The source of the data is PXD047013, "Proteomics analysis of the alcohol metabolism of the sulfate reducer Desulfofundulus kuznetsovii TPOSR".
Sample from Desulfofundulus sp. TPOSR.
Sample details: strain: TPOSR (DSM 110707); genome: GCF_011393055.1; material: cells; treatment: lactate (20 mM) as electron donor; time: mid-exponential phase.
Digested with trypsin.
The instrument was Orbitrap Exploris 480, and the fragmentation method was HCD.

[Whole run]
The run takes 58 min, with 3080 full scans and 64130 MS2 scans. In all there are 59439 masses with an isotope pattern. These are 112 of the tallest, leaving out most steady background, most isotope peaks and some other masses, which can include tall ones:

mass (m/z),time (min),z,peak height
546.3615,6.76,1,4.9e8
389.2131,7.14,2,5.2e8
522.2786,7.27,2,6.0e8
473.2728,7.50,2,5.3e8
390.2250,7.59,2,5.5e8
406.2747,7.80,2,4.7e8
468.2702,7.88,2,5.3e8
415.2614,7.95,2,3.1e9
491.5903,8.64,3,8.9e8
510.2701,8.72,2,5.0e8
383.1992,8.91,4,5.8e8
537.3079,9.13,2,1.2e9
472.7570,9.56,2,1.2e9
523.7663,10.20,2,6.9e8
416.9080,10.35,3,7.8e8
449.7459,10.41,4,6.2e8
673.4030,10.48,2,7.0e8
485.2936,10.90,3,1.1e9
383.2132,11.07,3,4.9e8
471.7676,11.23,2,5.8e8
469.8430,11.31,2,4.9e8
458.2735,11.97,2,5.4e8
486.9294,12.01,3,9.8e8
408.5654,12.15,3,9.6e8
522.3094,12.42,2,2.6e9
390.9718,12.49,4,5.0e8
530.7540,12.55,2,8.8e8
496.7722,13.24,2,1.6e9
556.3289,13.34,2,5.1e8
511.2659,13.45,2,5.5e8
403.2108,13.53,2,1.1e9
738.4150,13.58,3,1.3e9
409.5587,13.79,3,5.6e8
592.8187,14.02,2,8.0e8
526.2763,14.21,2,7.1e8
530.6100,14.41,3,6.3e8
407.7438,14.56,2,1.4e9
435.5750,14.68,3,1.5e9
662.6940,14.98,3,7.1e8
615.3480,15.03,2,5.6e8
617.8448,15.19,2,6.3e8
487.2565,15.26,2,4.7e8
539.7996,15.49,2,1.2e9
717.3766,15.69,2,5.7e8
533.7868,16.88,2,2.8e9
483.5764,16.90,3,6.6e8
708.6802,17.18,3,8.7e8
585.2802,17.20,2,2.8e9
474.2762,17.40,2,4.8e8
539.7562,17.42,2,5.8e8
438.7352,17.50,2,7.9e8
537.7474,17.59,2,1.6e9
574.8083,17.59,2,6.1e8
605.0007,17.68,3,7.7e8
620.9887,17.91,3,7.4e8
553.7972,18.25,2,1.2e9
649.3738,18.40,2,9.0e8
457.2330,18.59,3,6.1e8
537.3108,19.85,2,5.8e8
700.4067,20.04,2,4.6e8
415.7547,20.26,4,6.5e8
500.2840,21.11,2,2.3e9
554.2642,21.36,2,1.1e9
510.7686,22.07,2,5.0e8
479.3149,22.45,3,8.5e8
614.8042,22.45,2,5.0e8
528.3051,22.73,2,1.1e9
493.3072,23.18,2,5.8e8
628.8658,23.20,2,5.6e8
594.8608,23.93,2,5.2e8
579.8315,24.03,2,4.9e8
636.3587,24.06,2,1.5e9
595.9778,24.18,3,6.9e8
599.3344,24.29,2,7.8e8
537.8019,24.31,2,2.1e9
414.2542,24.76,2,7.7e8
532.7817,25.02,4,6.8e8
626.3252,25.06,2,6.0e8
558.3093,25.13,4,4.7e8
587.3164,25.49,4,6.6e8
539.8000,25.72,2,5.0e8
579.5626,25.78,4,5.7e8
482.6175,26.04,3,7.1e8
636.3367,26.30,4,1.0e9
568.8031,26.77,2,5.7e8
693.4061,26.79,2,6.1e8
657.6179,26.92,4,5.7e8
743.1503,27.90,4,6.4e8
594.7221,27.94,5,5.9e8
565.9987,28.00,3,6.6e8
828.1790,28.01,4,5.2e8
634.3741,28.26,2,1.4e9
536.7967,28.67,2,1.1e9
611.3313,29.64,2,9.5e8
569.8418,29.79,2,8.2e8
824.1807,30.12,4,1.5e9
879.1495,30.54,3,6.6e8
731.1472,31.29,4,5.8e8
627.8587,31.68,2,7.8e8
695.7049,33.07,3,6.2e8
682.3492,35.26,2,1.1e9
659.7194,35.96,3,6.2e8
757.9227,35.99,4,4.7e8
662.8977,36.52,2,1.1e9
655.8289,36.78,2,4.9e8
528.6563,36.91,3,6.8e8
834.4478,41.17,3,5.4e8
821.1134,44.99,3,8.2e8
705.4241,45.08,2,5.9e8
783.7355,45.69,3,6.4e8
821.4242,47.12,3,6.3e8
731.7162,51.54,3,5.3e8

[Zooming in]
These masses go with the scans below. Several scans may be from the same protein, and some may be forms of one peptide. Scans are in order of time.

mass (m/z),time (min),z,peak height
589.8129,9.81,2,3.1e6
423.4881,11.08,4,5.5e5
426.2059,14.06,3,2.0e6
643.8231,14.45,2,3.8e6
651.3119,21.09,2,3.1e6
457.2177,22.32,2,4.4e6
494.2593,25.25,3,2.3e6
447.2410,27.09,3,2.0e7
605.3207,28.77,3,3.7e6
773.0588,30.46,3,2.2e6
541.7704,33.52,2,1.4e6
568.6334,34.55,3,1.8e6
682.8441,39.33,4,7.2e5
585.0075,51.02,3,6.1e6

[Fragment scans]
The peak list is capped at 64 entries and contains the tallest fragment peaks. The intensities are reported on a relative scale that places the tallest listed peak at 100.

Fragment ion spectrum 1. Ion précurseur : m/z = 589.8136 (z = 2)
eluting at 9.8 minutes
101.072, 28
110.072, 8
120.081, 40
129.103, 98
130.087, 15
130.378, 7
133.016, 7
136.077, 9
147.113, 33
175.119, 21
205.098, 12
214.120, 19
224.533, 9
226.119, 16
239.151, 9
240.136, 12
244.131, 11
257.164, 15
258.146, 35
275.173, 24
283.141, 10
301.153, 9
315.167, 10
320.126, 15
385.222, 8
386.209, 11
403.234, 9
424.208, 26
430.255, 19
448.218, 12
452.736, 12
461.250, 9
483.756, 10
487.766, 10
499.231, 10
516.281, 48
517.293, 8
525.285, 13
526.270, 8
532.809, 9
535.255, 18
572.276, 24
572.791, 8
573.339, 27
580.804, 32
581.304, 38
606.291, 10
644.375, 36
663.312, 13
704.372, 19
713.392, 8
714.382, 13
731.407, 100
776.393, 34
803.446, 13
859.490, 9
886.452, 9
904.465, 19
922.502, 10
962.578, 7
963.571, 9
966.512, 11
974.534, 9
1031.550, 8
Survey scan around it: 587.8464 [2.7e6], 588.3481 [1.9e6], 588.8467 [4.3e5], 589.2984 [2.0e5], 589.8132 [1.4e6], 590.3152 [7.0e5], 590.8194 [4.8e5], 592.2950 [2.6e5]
What each peak is: y1+ 147.113 | y2+ 275.173 | y3+ 403.234 | y5+ 573.339 | y6+ 644.375 | y7+ 731.407 | y8+ 859.490 | y8++ 430.255 | y9+ 974.534 | y9++ 487.766 | y10+ 1031.550 | y10++ 516.281 | b2+ 205.098 | b3+ 320.126 | b4+ 448.218 | b5+ 535.255 | b6+ 606.291 | b7+ 663.312 | b8+ 776.393 | b9+ 904.465 | b9++ 452.736 | y1-H2O+ 129.103 | y1-NH3+ 130.087 | y2-H2O+ 257.164 | y2-NH3+ 258.146 | y3-H2O+ 385.222 | y3-NH3+ 386.209 | y7-H2O+ 713.392 | y7-NH3+ 714.382 | b9-H2O+ 886.452 | p-H2O++ 580.804 | p-NH3++ 581.304 | internal DK 244.131 | internal GDK 301.153 | immonium Q 101.072 | immonium F 120.081
Proposed sequence: FGDKSAGLQQK
Assignment confidence: 99%
Other possibilities: nothing close
Protein: Transposase (putative) YhgA-like domain-containing protein (SAMN02745219_01536, A0A1M6FSP8, Desulfofundulus thermosubterraneus)

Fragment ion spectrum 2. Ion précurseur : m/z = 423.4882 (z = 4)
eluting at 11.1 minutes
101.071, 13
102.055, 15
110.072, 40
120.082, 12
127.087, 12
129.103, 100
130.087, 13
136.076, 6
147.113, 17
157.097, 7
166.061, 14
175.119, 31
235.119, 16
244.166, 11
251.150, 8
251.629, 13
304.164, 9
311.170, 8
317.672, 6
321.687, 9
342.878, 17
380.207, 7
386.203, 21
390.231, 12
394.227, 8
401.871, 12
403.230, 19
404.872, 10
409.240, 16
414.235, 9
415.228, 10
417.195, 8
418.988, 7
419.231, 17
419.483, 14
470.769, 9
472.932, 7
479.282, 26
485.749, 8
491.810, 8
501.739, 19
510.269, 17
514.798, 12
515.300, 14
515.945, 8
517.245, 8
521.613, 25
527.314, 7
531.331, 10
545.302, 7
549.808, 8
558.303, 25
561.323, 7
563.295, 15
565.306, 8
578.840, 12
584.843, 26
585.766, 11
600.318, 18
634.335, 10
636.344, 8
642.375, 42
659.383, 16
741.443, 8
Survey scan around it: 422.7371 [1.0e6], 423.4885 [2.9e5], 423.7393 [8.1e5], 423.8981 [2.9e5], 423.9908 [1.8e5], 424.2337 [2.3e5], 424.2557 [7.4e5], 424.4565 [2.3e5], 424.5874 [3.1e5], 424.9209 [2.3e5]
What each peak is: y1+ 175.119 | y2+ 304.164 | y3+ 403.230 | y4+ 531.331 | y5+ 659.383 | y6++ 394.227 | y8++ 479.282 | y9++ 514.798 | y10++ 558.303 | y14+++ 521.613 | y3-NH3+ 386.203 | y5-NH3++ 321.687 | y8-NH3++ 470.769 | y10-NH3++ 549.808 | b12-NH3++ 636.344 | p-H2O++++ 418.988 | p-NH3++++ 419.231 | immonium Q 101.071 | immonium E 102.055 | immonium F 120.082 | p-NH3++++ M+1 419.483 | y9++ M+1 515.300
Proposed sequence: KFGDKSAGLQQKVER
Assignment confidence: 99%
Other possibilities: nothing close
Protein: Transposase (putative) YhgA-like domain-containing protein (SAMN02745219_01536, A0A1M6FSP8, Desulfofundulus thermosubterraneus)

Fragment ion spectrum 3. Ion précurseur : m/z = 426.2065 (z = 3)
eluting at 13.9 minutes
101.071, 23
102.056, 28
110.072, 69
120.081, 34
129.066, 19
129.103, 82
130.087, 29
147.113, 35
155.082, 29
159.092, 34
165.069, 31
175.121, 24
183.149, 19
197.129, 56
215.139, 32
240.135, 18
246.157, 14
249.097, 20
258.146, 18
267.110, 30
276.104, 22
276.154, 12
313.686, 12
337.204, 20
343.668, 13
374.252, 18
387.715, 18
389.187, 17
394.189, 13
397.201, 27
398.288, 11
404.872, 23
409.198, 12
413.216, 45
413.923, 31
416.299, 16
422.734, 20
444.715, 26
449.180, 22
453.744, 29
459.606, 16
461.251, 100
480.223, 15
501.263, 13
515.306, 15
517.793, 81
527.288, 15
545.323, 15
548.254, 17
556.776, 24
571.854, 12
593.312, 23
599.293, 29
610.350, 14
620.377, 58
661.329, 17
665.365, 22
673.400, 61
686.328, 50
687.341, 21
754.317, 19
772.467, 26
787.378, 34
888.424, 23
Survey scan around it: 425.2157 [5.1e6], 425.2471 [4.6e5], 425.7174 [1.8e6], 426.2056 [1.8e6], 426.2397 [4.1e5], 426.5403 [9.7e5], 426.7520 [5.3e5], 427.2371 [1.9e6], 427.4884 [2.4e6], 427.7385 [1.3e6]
What each peak is: y1+ 147.113 | y2+ 276.154 | y3+ 413.216 | y4+ 599.293 | y5+ 686.328 | y5++ 343.668 | y6+ 787.378 | y6++ 394.189 | y7+ 888.424 | y7++ 444.715 | y8++ 501.263 | b2+ 276.104 | b3+ 389.187 | y1-H2O+ 129.103 | y1-NH3+ 130.087 | y2-H2O+ 258.146 | y9-NH3++ 556.776 | b5-CH4SO+ 527.288 | p-CH4SO+++ 404.872 | immonium Q 101.071 | immonium E 102.056 | immonium H 110.072 | immonium W 159.092
Proposed sequence: M(ox)QITTSWHEK
Assignment confidence: 99%
Other possibilities: nothing close
Protein: Transposase (putative) YhgA-like domain-containing protein (SAMN02745219_01536, A0A1M6FSP8, Desulfofundulus thermosubterraneus)

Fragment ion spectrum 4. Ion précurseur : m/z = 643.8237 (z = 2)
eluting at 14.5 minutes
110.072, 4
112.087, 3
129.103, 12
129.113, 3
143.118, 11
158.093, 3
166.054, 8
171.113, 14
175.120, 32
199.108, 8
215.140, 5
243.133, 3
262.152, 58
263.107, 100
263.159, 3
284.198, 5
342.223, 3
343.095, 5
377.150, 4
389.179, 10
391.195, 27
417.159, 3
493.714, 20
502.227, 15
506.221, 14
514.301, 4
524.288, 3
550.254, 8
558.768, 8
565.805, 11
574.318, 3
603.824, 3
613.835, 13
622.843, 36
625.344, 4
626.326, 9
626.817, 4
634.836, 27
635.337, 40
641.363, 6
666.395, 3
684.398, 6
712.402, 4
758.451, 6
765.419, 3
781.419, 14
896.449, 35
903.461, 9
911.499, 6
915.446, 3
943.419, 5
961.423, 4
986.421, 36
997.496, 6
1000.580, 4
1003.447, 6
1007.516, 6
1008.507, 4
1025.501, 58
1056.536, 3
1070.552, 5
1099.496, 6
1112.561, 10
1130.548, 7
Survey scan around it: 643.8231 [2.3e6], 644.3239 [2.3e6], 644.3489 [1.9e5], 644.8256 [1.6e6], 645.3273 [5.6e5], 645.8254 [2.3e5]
What each peak is: y1+ 175.120 | y2+ 262.152 | y3+ 391.195 | y4+ 506.221 | y6++ 389.179 | y8+ 1003.447 | y8++ 502.227 | y9++ 558.768 | b2+ 171.113 | b3+ 284.198 | b6+ 666.395 | b7+ 781.419 | b8+ 896.449 | b9+ 1025.501 | y1-NH3+ 158.093 | y8-NH3+ 986.421 | y8-NH3++ 493.714 | y9-NH3+ 1099.496 | y9-NH3++ 550.254 | a2+ 143.118 | a9+ 997.496 | immonium R-NH3 112.087 | immonium R 129.113
Proposed sequence: GILPERDDESR
Assignment confidence: 99%
Other possibilities: nothing close
Protein: Tetratricopeptide repeat-containing protein (SAMN02745219_00746, A0A1M6CSI7, Desulfofundulus thermosubterraneus)

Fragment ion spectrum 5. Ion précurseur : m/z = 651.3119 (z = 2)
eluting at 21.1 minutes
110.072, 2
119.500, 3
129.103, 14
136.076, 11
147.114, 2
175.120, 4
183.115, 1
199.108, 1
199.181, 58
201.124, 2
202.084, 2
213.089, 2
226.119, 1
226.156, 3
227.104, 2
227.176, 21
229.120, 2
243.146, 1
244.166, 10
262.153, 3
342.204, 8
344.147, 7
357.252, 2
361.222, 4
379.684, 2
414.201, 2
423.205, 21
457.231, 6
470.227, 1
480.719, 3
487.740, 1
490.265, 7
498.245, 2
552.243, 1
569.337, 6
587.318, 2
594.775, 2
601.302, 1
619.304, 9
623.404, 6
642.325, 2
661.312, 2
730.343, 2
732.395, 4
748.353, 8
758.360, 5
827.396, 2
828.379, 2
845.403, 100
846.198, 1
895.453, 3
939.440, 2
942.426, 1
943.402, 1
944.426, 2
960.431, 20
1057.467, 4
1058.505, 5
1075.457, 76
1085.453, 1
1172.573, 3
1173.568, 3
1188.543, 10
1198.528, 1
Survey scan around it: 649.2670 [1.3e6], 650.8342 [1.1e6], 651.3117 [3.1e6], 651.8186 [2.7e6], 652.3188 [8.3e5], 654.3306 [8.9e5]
What each peak is: y1+ 175.120 | y2+ 262.153 | y3+ 361.222 | y4+ 490.265 | y5+ 619.304 | y6+ 748.353 | y7+ 845.403 | y7++ 423.205 | y8+ 960.431 | y8++ 480.719 | y9+ 1075.457 | y10+ 1188.543 | y10++ 594.775 | b2+ 227.176 | b3+ 342.204 | b4+ 457.231 | y5-H2O+ 601.302 | y6-H2O+ 730.343 | y7-H2O+ 827.396 | y7-NH3+ 828.379 | y7-H2O++ 414.201 | y8-H2O+ 942.426 | y8-NH3+ 943.402 | a2+ 199.181 | internal PE-CO 199.108 | internal LD-CO 201.124 | internal DP 213.089 | internal PE 227.104 | internal LD 229.120 | internal LDD 344.147
Proposed sequence: LLDDPEEEVSR
Assignment confidence: 90%
Other possibilities: nothing close
Protein: Tetratricopeptide repeat-containing protein (SAMN02745219_00746, A0A1M6CSI7, Desulfofundulus thermosubterraneus)

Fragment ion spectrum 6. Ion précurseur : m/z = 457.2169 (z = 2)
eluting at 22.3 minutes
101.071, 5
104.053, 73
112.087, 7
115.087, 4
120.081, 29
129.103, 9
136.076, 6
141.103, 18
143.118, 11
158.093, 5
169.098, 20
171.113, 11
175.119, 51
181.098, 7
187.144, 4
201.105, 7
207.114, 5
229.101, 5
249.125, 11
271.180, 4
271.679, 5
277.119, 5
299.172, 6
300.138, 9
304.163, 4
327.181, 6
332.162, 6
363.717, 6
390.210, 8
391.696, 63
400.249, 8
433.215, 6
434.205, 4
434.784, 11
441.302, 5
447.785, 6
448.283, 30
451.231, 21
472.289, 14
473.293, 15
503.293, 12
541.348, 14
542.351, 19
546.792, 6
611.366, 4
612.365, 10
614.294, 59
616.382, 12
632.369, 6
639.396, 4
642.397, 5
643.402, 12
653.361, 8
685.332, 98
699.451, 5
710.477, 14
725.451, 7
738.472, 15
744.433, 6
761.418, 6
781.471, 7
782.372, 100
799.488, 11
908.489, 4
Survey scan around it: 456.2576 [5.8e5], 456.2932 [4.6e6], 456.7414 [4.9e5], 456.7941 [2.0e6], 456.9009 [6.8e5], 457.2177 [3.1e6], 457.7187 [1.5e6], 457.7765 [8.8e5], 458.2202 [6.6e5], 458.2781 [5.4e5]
What each peak is: y1+ 175.119 | y2+ 304.163 | y3+ 451.231 | y4+ 614.294 | y5+ 685.332 | y6++ 391.696 | b2+ 229.101 | b3+ 300.138 | y1-NH3+ 158.093 | y3-NH3+ 434.205 | a2+ 201.105 | internal PA-CO 141.103 | internal PA 169.098 | internal FE-CO 249.125 | internal FE 277.119 | internal PAY 332.162 | immonium M 104.053 | immonium R-NH3 112.087 | immonium F 120.081 | immonium Y 136.076
Proposed sequence: MPAYFER
Assignment confidence: 99%
Other possibilities: nothing close
Protein: Tetratricopeptide repeat-containing protein (SAMN02745219_00746, A0A1M6CSI7, Desulfofundulus thermosubterraneus)

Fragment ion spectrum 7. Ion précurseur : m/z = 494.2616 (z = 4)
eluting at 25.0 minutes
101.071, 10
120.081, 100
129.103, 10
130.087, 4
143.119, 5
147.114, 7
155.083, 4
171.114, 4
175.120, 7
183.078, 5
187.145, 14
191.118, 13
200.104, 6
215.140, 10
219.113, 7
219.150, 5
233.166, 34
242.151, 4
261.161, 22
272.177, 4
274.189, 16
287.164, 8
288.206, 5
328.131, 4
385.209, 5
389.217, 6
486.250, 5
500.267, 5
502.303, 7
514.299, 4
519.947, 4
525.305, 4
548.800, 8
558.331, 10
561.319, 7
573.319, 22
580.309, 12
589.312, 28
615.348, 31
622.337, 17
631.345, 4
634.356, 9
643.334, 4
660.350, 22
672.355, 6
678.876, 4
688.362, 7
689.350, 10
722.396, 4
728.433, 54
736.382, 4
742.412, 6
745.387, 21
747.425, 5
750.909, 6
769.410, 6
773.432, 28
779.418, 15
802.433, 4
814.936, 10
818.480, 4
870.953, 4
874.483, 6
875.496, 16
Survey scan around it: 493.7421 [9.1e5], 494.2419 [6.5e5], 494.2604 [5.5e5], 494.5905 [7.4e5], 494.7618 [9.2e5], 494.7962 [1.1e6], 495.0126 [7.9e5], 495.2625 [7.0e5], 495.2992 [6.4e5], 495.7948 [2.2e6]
What each peak is: nothing assigned
Proposed sequence: no reliable match

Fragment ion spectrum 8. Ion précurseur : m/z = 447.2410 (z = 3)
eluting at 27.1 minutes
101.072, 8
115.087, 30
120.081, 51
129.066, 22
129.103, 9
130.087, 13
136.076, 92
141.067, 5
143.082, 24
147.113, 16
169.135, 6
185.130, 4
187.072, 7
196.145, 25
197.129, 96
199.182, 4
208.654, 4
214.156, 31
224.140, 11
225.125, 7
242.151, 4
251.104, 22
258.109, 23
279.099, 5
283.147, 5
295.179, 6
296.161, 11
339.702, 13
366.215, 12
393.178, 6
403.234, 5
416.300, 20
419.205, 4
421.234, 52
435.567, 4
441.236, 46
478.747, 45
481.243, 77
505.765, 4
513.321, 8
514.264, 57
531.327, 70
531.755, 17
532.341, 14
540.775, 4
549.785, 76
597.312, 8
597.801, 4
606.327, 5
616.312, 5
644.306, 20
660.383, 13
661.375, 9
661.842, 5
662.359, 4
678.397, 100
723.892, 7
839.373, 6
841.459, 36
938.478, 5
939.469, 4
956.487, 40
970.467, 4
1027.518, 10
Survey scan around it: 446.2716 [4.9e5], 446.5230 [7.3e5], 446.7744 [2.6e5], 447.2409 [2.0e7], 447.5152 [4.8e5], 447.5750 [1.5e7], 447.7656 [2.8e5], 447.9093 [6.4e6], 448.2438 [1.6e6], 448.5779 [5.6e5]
What each peak is: y1+ 147.113 | y3+ 416.300 | y3++ 208.654 | y4+ 531.327 | y5+ 678.397 | y5++ 339.702 | y6+ 841.459 | y6++ 421.234 | y7+ 956.487 | y7++ 478.747 | y8+ 1027.518 | y8++ 514.264 | y9++ 549.785 | y10++ 606.327 | b2+ 242.151 | y1-H2O+ 129.103 | y1-NH3+ 130.087 | y4-H2O+ 513.321 | y5-H2O+ 660.383 | y5-NH3+ 661.375 | y7-H2O+ 938.478 | y7-NH3+ 939.469 | y9-H2O++ 540.775 | b2-H2O+ 224.140 | b2-NH3+ 225.125 | b3-H2O+ 295.179 | b3-NH3+ 296.161 | b4-H2O+ 366.215 | b5-H2O+ 481.243 | b6-H2O+ 644.306 | b9-H2O++ 531.755 | a1+ 101.072 | a2+ 214.156 | p-H2O+++ 441.236 | internal AA-CO 115.087 | internal AA 143.082 | internal IA 185.130 | internal AD 187.072 | internal DY-CO 251.104 | internal AAD 258.109 | internal DY 279.099 | internal FDR 419.205 | immonium F 120.081 | immonium Y 136.076
Proposed sequence: QIAADYFDRLK
Assignment confidence: 99%
Other possibilities: nothing close
Protein: Tetratricopeptide repeat-containing protein (SAMN02745219_00746, A0A1M6CSI7, Desulfofundulus thermosubterraneus)

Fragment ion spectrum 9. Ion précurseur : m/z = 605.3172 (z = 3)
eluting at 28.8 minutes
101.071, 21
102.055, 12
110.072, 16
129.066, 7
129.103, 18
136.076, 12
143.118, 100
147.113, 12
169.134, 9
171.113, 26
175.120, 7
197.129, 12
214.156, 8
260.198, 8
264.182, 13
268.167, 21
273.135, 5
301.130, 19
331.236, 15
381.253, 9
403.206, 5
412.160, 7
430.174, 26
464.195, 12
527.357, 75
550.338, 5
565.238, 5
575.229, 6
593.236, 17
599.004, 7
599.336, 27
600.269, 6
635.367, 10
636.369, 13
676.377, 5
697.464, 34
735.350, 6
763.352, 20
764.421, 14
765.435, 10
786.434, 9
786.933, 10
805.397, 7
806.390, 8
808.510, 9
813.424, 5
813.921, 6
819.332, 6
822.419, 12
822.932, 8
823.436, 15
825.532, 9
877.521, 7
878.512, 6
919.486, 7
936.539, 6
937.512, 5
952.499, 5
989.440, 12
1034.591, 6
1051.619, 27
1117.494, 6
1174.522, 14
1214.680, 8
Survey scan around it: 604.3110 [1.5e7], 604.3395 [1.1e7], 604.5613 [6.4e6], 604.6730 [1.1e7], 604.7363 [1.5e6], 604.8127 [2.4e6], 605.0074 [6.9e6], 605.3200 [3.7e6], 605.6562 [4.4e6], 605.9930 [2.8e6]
What each peak is: y1+ 147.113 | y2+ 260.198 | y3+ 331.236 | y5+ 527.357 | y5++ 264.182 | y7+ 697.464 | y10+ 1051.619 | y11+ 1214.680 | y12++ 676.377 | b2+ 171.113 | b6+ 763.352 | b8+ 989.440 | b9+ 1117.494 | b10+ 1174.522 | y1-H2O+ 129.103 | y10-NH3+ 1034.591 | y11-NH3++ 599.336 | y14-H2O++ 813.424 | y14-NH3++ 813.921 | a2+ 143.118 | a6+ 735.350 | internal PV-CO 169.134 | internal PV 197.129 | internal GLP 268.167 | internal YH-CO 273.135 | internal YH 301.130 | internal LPVA 381.253 | internal EYH 430.174 | internal YHY 464.195 | internal EYHY 593.236 | immonium Q 101.071 | immonium E 102.055 | immonium H 110.072 | immonium Y 136.076
Proposed sequence: GLEYHYPEQGLPVALK
Assignment confidence: 90%
Other possibilities: nothing close
Protein: Tetratricopeptide repeat-containing protein (SAMN02745219_00746, A0A1M6CSI7, Desulfofundulus thermosubterraneus)

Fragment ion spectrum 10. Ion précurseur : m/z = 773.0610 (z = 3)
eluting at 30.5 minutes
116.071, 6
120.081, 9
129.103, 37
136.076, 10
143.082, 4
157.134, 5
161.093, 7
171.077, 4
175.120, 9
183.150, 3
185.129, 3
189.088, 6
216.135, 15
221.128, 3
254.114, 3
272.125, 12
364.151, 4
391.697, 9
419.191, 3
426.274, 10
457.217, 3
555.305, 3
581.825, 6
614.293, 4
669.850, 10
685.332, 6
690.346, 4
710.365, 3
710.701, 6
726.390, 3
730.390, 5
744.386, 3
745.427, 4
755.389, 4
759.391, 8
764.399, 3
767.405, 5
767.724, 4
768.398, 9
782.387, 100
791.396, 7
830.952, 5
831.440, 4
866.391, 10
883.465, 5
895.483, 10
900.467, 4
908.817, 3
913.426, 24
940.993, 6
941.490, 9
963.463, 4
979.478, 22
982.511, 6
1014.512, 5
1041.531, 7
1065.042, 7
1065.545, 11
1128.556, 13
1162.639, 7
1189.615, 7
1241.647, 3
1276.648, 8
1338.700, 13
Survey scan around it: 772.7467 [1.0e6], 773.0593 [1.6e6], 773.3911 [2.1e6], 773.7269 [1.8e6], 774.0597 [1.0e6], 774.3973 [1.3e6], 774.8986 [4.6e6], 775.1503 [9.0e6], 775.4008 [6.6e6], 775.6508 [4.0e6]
Relative to scan 6, this peptide measures about 1403.74 Da heavier. Recurring here: scan 6's y1+, y4+, y5+ and y6++.
What each peak is: y1+ 175.120 | y4+ 614.293 | y5+ 685.332 | y6+ 782.387 | y6++ 391.697 | y7+ 913.426 | y7++ 457.217 | y8+ 1041.531 | y9+ 1128.556 | y10+ 1241.647 | y11+ 1338.700 | y11++ 669.850 | y12++ 726.390 | y15++ 883.465 | y16++ 940.993 | y17++ 1014.512 | y18++ 1065.042 | y18+++ 710.365 | b2+ 189.088 | b8+ 866.391 | b9+ 979.478 | b11+ 1189.615 | b12+ 1276.648 | b14++ 768.398 | b2-H2O+ 171.077 | b3-H2O+ 272.125 | b4-H2O+ 419.191 | b14-H2O++ 759.391 | a2+ 161.093 | internal SK 216.135 | internal TFD 364.151 | internal PLSK 426.274 | immonium F 120.081 | immonium Y 136.076 | y18+++ M+1 710.701 | y16++ M+1 941.490 | y18++ M+1 1065.545
Proposed sequence: STTFDGKEIPLSKMPAYFER
Assignment confidence: 99%
Other possibilities: nothing close
Protein: Tetratricopeptide repeat-containing protein (SAMN02745219_00746, A0A1M6CSI7, Desulfofundulus thermosubterraneus)

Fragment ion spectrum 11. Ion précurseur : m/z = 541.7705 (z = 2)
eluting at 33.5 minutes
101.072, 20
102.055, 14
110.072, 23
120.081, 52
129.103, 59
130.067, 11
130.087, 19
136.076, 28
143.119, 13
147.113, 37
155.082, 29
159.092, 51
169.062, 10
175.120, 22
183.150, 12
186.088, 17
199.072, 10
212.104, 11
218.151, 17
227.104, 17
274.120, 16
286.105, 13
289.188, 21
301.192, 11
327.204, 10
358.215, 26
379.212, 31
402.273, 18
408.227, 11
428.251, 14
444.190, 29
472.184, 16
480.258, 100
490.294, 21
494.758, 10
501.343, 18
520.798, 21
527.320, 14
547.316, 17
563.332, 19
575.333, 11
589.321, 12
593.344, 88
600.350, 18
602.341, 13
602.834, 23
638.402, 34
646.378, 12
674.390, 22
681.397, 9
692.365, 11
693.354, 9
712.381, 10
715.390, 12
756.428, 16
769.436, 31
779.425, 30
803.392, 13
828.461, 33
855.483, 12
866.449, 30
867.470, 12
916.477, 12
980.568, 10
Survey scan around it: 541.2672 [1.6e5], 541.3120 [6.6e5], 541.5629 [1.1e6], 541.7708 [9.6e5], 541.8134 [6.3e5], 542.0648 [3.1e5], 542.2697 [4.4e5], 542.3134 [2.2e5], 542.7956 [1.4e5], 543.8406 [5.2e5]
What each peak is: y1+ 175.120 | y3+ 379.212 | y4+ 480.258 | y5+ 593.344 | y6+ 779.425 | y7+ 866.449 | y5-H2O+ 575.333 | b2-H2O+ 199.072 | b3-H2O+ 286.105 | b4-H2O+ 472.184 | a1+ 102.055 | immonium F 120.081 | immonium W 159.092
Proposed sequence: ESSWLTFGR
Assignment confidence: 99%
Other possibilities: nothing close
Protein: Tetratricopeptide repeat-containing protein (SAMN02745219_00746, A0A1M6CSI7, Desulfofundulus thermosubterraneus)

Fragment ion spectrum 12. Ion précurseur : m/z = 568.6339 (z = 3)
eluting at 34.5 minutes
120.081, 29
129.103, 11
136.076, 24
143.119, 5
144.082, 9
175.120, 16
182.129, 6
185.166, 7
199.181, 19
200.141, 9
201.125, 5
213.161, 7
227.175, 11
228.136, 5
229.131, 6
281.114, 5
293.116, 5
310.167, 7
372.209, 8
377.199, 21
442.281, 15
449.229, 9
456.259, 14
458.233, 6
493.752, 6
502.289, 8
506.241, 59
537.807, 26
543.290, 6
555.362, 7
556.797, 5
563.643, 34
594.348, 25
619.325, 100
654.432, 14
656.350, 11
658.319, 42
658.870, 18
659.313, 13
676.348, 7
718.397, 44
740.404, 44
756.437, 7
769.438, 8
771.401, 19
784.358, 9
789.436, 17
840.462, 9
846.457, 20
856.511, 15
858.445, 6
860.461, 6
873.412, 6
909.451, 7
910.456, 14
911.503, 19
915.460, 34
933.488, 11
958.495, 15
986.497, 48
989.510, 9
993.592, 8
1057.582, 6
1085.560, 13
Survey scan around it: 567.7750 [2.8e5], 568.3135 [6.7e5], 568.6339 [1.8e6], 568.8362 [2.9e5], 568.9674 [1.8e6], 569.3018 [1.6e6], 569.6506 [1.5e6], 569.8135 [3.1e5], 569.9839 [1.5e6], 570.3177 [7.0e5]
What each peak is: y1+ 175.120 | y3+ 377.199 | y4+ 506.241 | y5+ 619.325 | y5++ 310.167 | y6+ 718.397 | y7+ 789.436 | y8+ 846.457 | y9+ 933.488 | b5+ 543.290 | b6+ 658.319 | b7+ 771.401 | b8+ 858.445 | b9+ 915.460 | b9++ 458.233 | b10+ 986.497 | b10++ 493.752 | b11+ 1085.560 | y2-NH3+ 229.131 | b9-H2O++ 449.229 | a10+ 958.495 | internal VL-CO 185.166 | internal LS 201.125 | internal VL 213.161 | internal GAV 228.136
Proposed sequence: ASRLDDLSGAVLEMAR
Assignment confidence: 99%
Other possibilities: nothing close
Protein: Tetratricopeptide repeat-containing protein (SAMN02745219_00746, A0A1M6CSI7, Desulfofundulus thermosubterraneus)

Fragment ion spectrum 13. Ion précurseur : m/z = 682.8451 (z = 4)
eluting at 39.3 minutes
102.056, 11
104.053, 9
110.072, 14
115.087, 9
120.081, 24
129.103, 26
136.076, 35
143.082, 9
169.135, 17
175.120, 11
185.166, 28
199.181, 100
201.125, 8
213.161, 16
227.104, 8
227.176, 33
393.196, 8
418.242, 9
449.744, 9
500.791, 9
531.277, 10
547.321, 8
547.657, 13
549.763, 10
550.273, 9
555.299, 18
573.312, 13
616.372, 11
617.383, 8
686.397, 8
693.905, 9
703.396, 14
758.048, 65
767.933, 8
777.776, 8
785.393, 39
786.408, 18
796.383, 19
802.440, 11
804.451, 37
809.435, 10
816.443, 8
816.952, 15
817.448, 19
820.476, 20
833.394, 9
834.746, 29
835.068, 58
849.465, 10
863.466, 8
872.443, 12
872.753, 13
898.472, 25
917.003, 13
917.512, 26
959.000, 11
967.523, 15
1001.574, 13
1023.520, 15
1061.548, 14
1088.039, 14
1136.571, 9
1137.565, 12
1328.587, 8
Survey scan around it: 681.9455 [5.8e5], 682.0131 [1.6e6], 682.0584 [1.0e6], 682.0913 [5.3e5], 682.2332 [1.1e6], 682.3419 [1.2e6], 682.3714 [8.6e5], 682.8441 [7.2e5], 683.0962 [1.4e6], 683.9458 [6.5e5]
What each peak is: y1+ 175.120 | y4+ 418.242 | y5+ 555.299 | y17++ 959.000 | y18++ 1023.520 | y19++ 1088.039 | y20++ 1136.571 | y20+++ 758.048 | y21+++ 796.383 | b2+ 227.176 | a2+ 199.181 | immonium E 102.056 | immonium H 110.072 | immonium Y 136.076
Proposed sequence: LLDDPEEEVSR(me)EASLYLAEHATAR
Assignment confidence: 10%
Other possibilities: LLDDPEEEVSREASLYLAE(me)HATAR, probability 10%; LLDDPEEEVSRE(me)ASLYLAEHATAR, probability 10%; LLDDPEEE(me)VSREASLYLAEHATAR, probability 10%
Protein: Tetratricopeptide repeat-containing protein (SAMN02745219_00746, A0A1M6CSI7, Desulfofundulus thermosubterraneus), if the peptide is right

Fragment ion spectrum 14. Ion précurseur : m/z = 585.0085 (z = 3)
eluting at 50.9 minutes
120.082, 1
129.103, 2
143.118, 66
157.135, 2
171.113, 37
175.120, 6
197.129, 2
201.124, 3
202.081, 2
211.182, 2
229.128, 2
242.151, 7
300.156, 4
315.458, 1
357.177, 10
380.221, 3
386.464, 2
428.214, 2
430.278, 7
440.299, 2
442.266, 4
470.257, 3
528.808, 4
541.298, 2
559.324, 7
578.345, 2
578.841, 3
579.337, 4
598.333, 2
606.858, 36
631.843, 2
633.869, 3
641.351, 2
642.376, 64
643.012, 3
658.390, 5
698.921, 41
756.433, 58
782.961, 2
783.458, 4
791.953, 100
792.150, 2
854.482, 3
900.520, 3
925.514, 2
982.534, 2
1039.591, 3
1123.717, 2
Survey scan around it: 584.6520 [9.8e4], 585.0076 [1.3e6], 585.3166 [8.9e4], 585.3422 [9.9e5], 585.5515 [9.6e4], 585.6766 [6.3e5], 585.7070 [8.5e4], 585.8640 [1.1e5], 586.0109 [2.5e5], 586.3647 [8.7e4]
What each peak is: y1+ 175.120 | y4+ 430.278 | y5+ 559.324 | y9++ 528.808 | y10++ 578.345 | y11++ 606.858 | y12++ 642.376 | y13++ 698.921 | y14++ 756.433 | y15++ 791.953 | b2+ 171.113 | b3+ 242.151 | b4+ 357.177 | b5+ 470.257 | b6+ 541.298 | y2-NH3+ 229.128 | y9-NH3+ 1039.591 | y12-NH3++ 633.869 | a2+ 143.118 | a5+ 442.266 | p-NH3+++ 579.337 | internal LAD 300.156 | y10++ M+1 578.841
Proposed sequence: GLADIAGVR(me)E(me)LAEALAR
Assignment confidence: 50%
Other possibilities: GLADIAGVRE(me)LAE(me)ALAR, probability 15%
Protein: Tetratricopeptide repeat-containing protein (SAMN02745219_00746, A0A1M6CSI7, Desulfofundulus thermosubterraneus), if the peptide is right

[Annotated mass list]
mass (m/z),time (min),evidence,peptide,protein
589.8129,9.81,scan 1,FGDKSAGLQQK,Transposase (putative) YhgA-like domain-containing protein (A0A1M6FSP8)
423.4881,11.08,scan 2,KFGDKSAGLQQKVER,Transposase (putative) YhgA-like domain-containing protein (A0A1M6FSP8)
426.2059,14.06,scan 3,M(ox)QITTSWHEK,Transposase (putative) YhgA-like domain-containing protein (A0A1M6FSP8)
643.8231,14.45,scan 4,GILPERDDESR,Tetratricopeptide repeat-containing protein (A0A1M6CSI7)
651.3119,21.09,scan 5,LLDDPEEEVSR,Tetratricopeptide repeat-containing protein (A0A1M6CSI7)
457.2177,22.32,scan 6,MPAYFER,Tetratricopeptide repeat-containing protein (A0A1M6CSI7)
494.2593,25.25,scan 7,unknown,-
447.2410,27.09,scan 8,QIAADYFDRLK,Tetratricopeptide repeat-containing protein (A0A1M6CSI7)
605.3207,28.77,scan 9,GLEYHYPEQGLPVALK,Tetratricopeptide repeat-containing protein (A0A1M6CSI7)
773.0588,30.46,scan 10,STTFDGKEIPLSKMPAYFER,Tetratricopeptide repeat-containing protein (A0A1M6CSI7)
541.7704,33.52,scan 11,ESSWLTFGR,Tetratricopeptide repeat-containing protein (A0A1M6CSI7)
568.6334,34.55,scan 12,ASRLDDLSGAVLEMAR,Tetratricopeptide repeat-containing protein (A0A1M6CSI7)
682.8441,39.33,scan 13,LLDDPEEEVSR(me)EASLYLAEHATAR (only a guess),"Tetratricopeptide repeat-containing protein (A0A1M6CSI7), if the peptide is right"
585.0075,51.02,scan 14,GLADIAGVR(me)E(me)LAEALAR (uncertain),"Tetratricopeptide repeat-containing protein (A0A1M6CSI7), if the peptide is right"

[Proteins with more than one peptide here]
- Scans 1, 2 and 3: 3 peptides of Transposase (putative) YhgA-like domain-containing protein (SAMN02745219_01536, A0A1M6FSP8, Desulfofundulus thermosubterraneus). These scans cover residues 232-241 and 270-284 of its 318 residues.
- Scans 4, 5, 6, 8, 9, 10, 11 and 12: 8 peptides of Tetratricopeptide repeat-containing protein (SAMN02745219_00746, A0A1M6CSI7, Desulfofundulus thermosubterraneus). These scans cover residues 29-55, 168-178, 247-262, 569-579 and 658-686 of its 812 residues. Scans 13 and 14 may belong here too.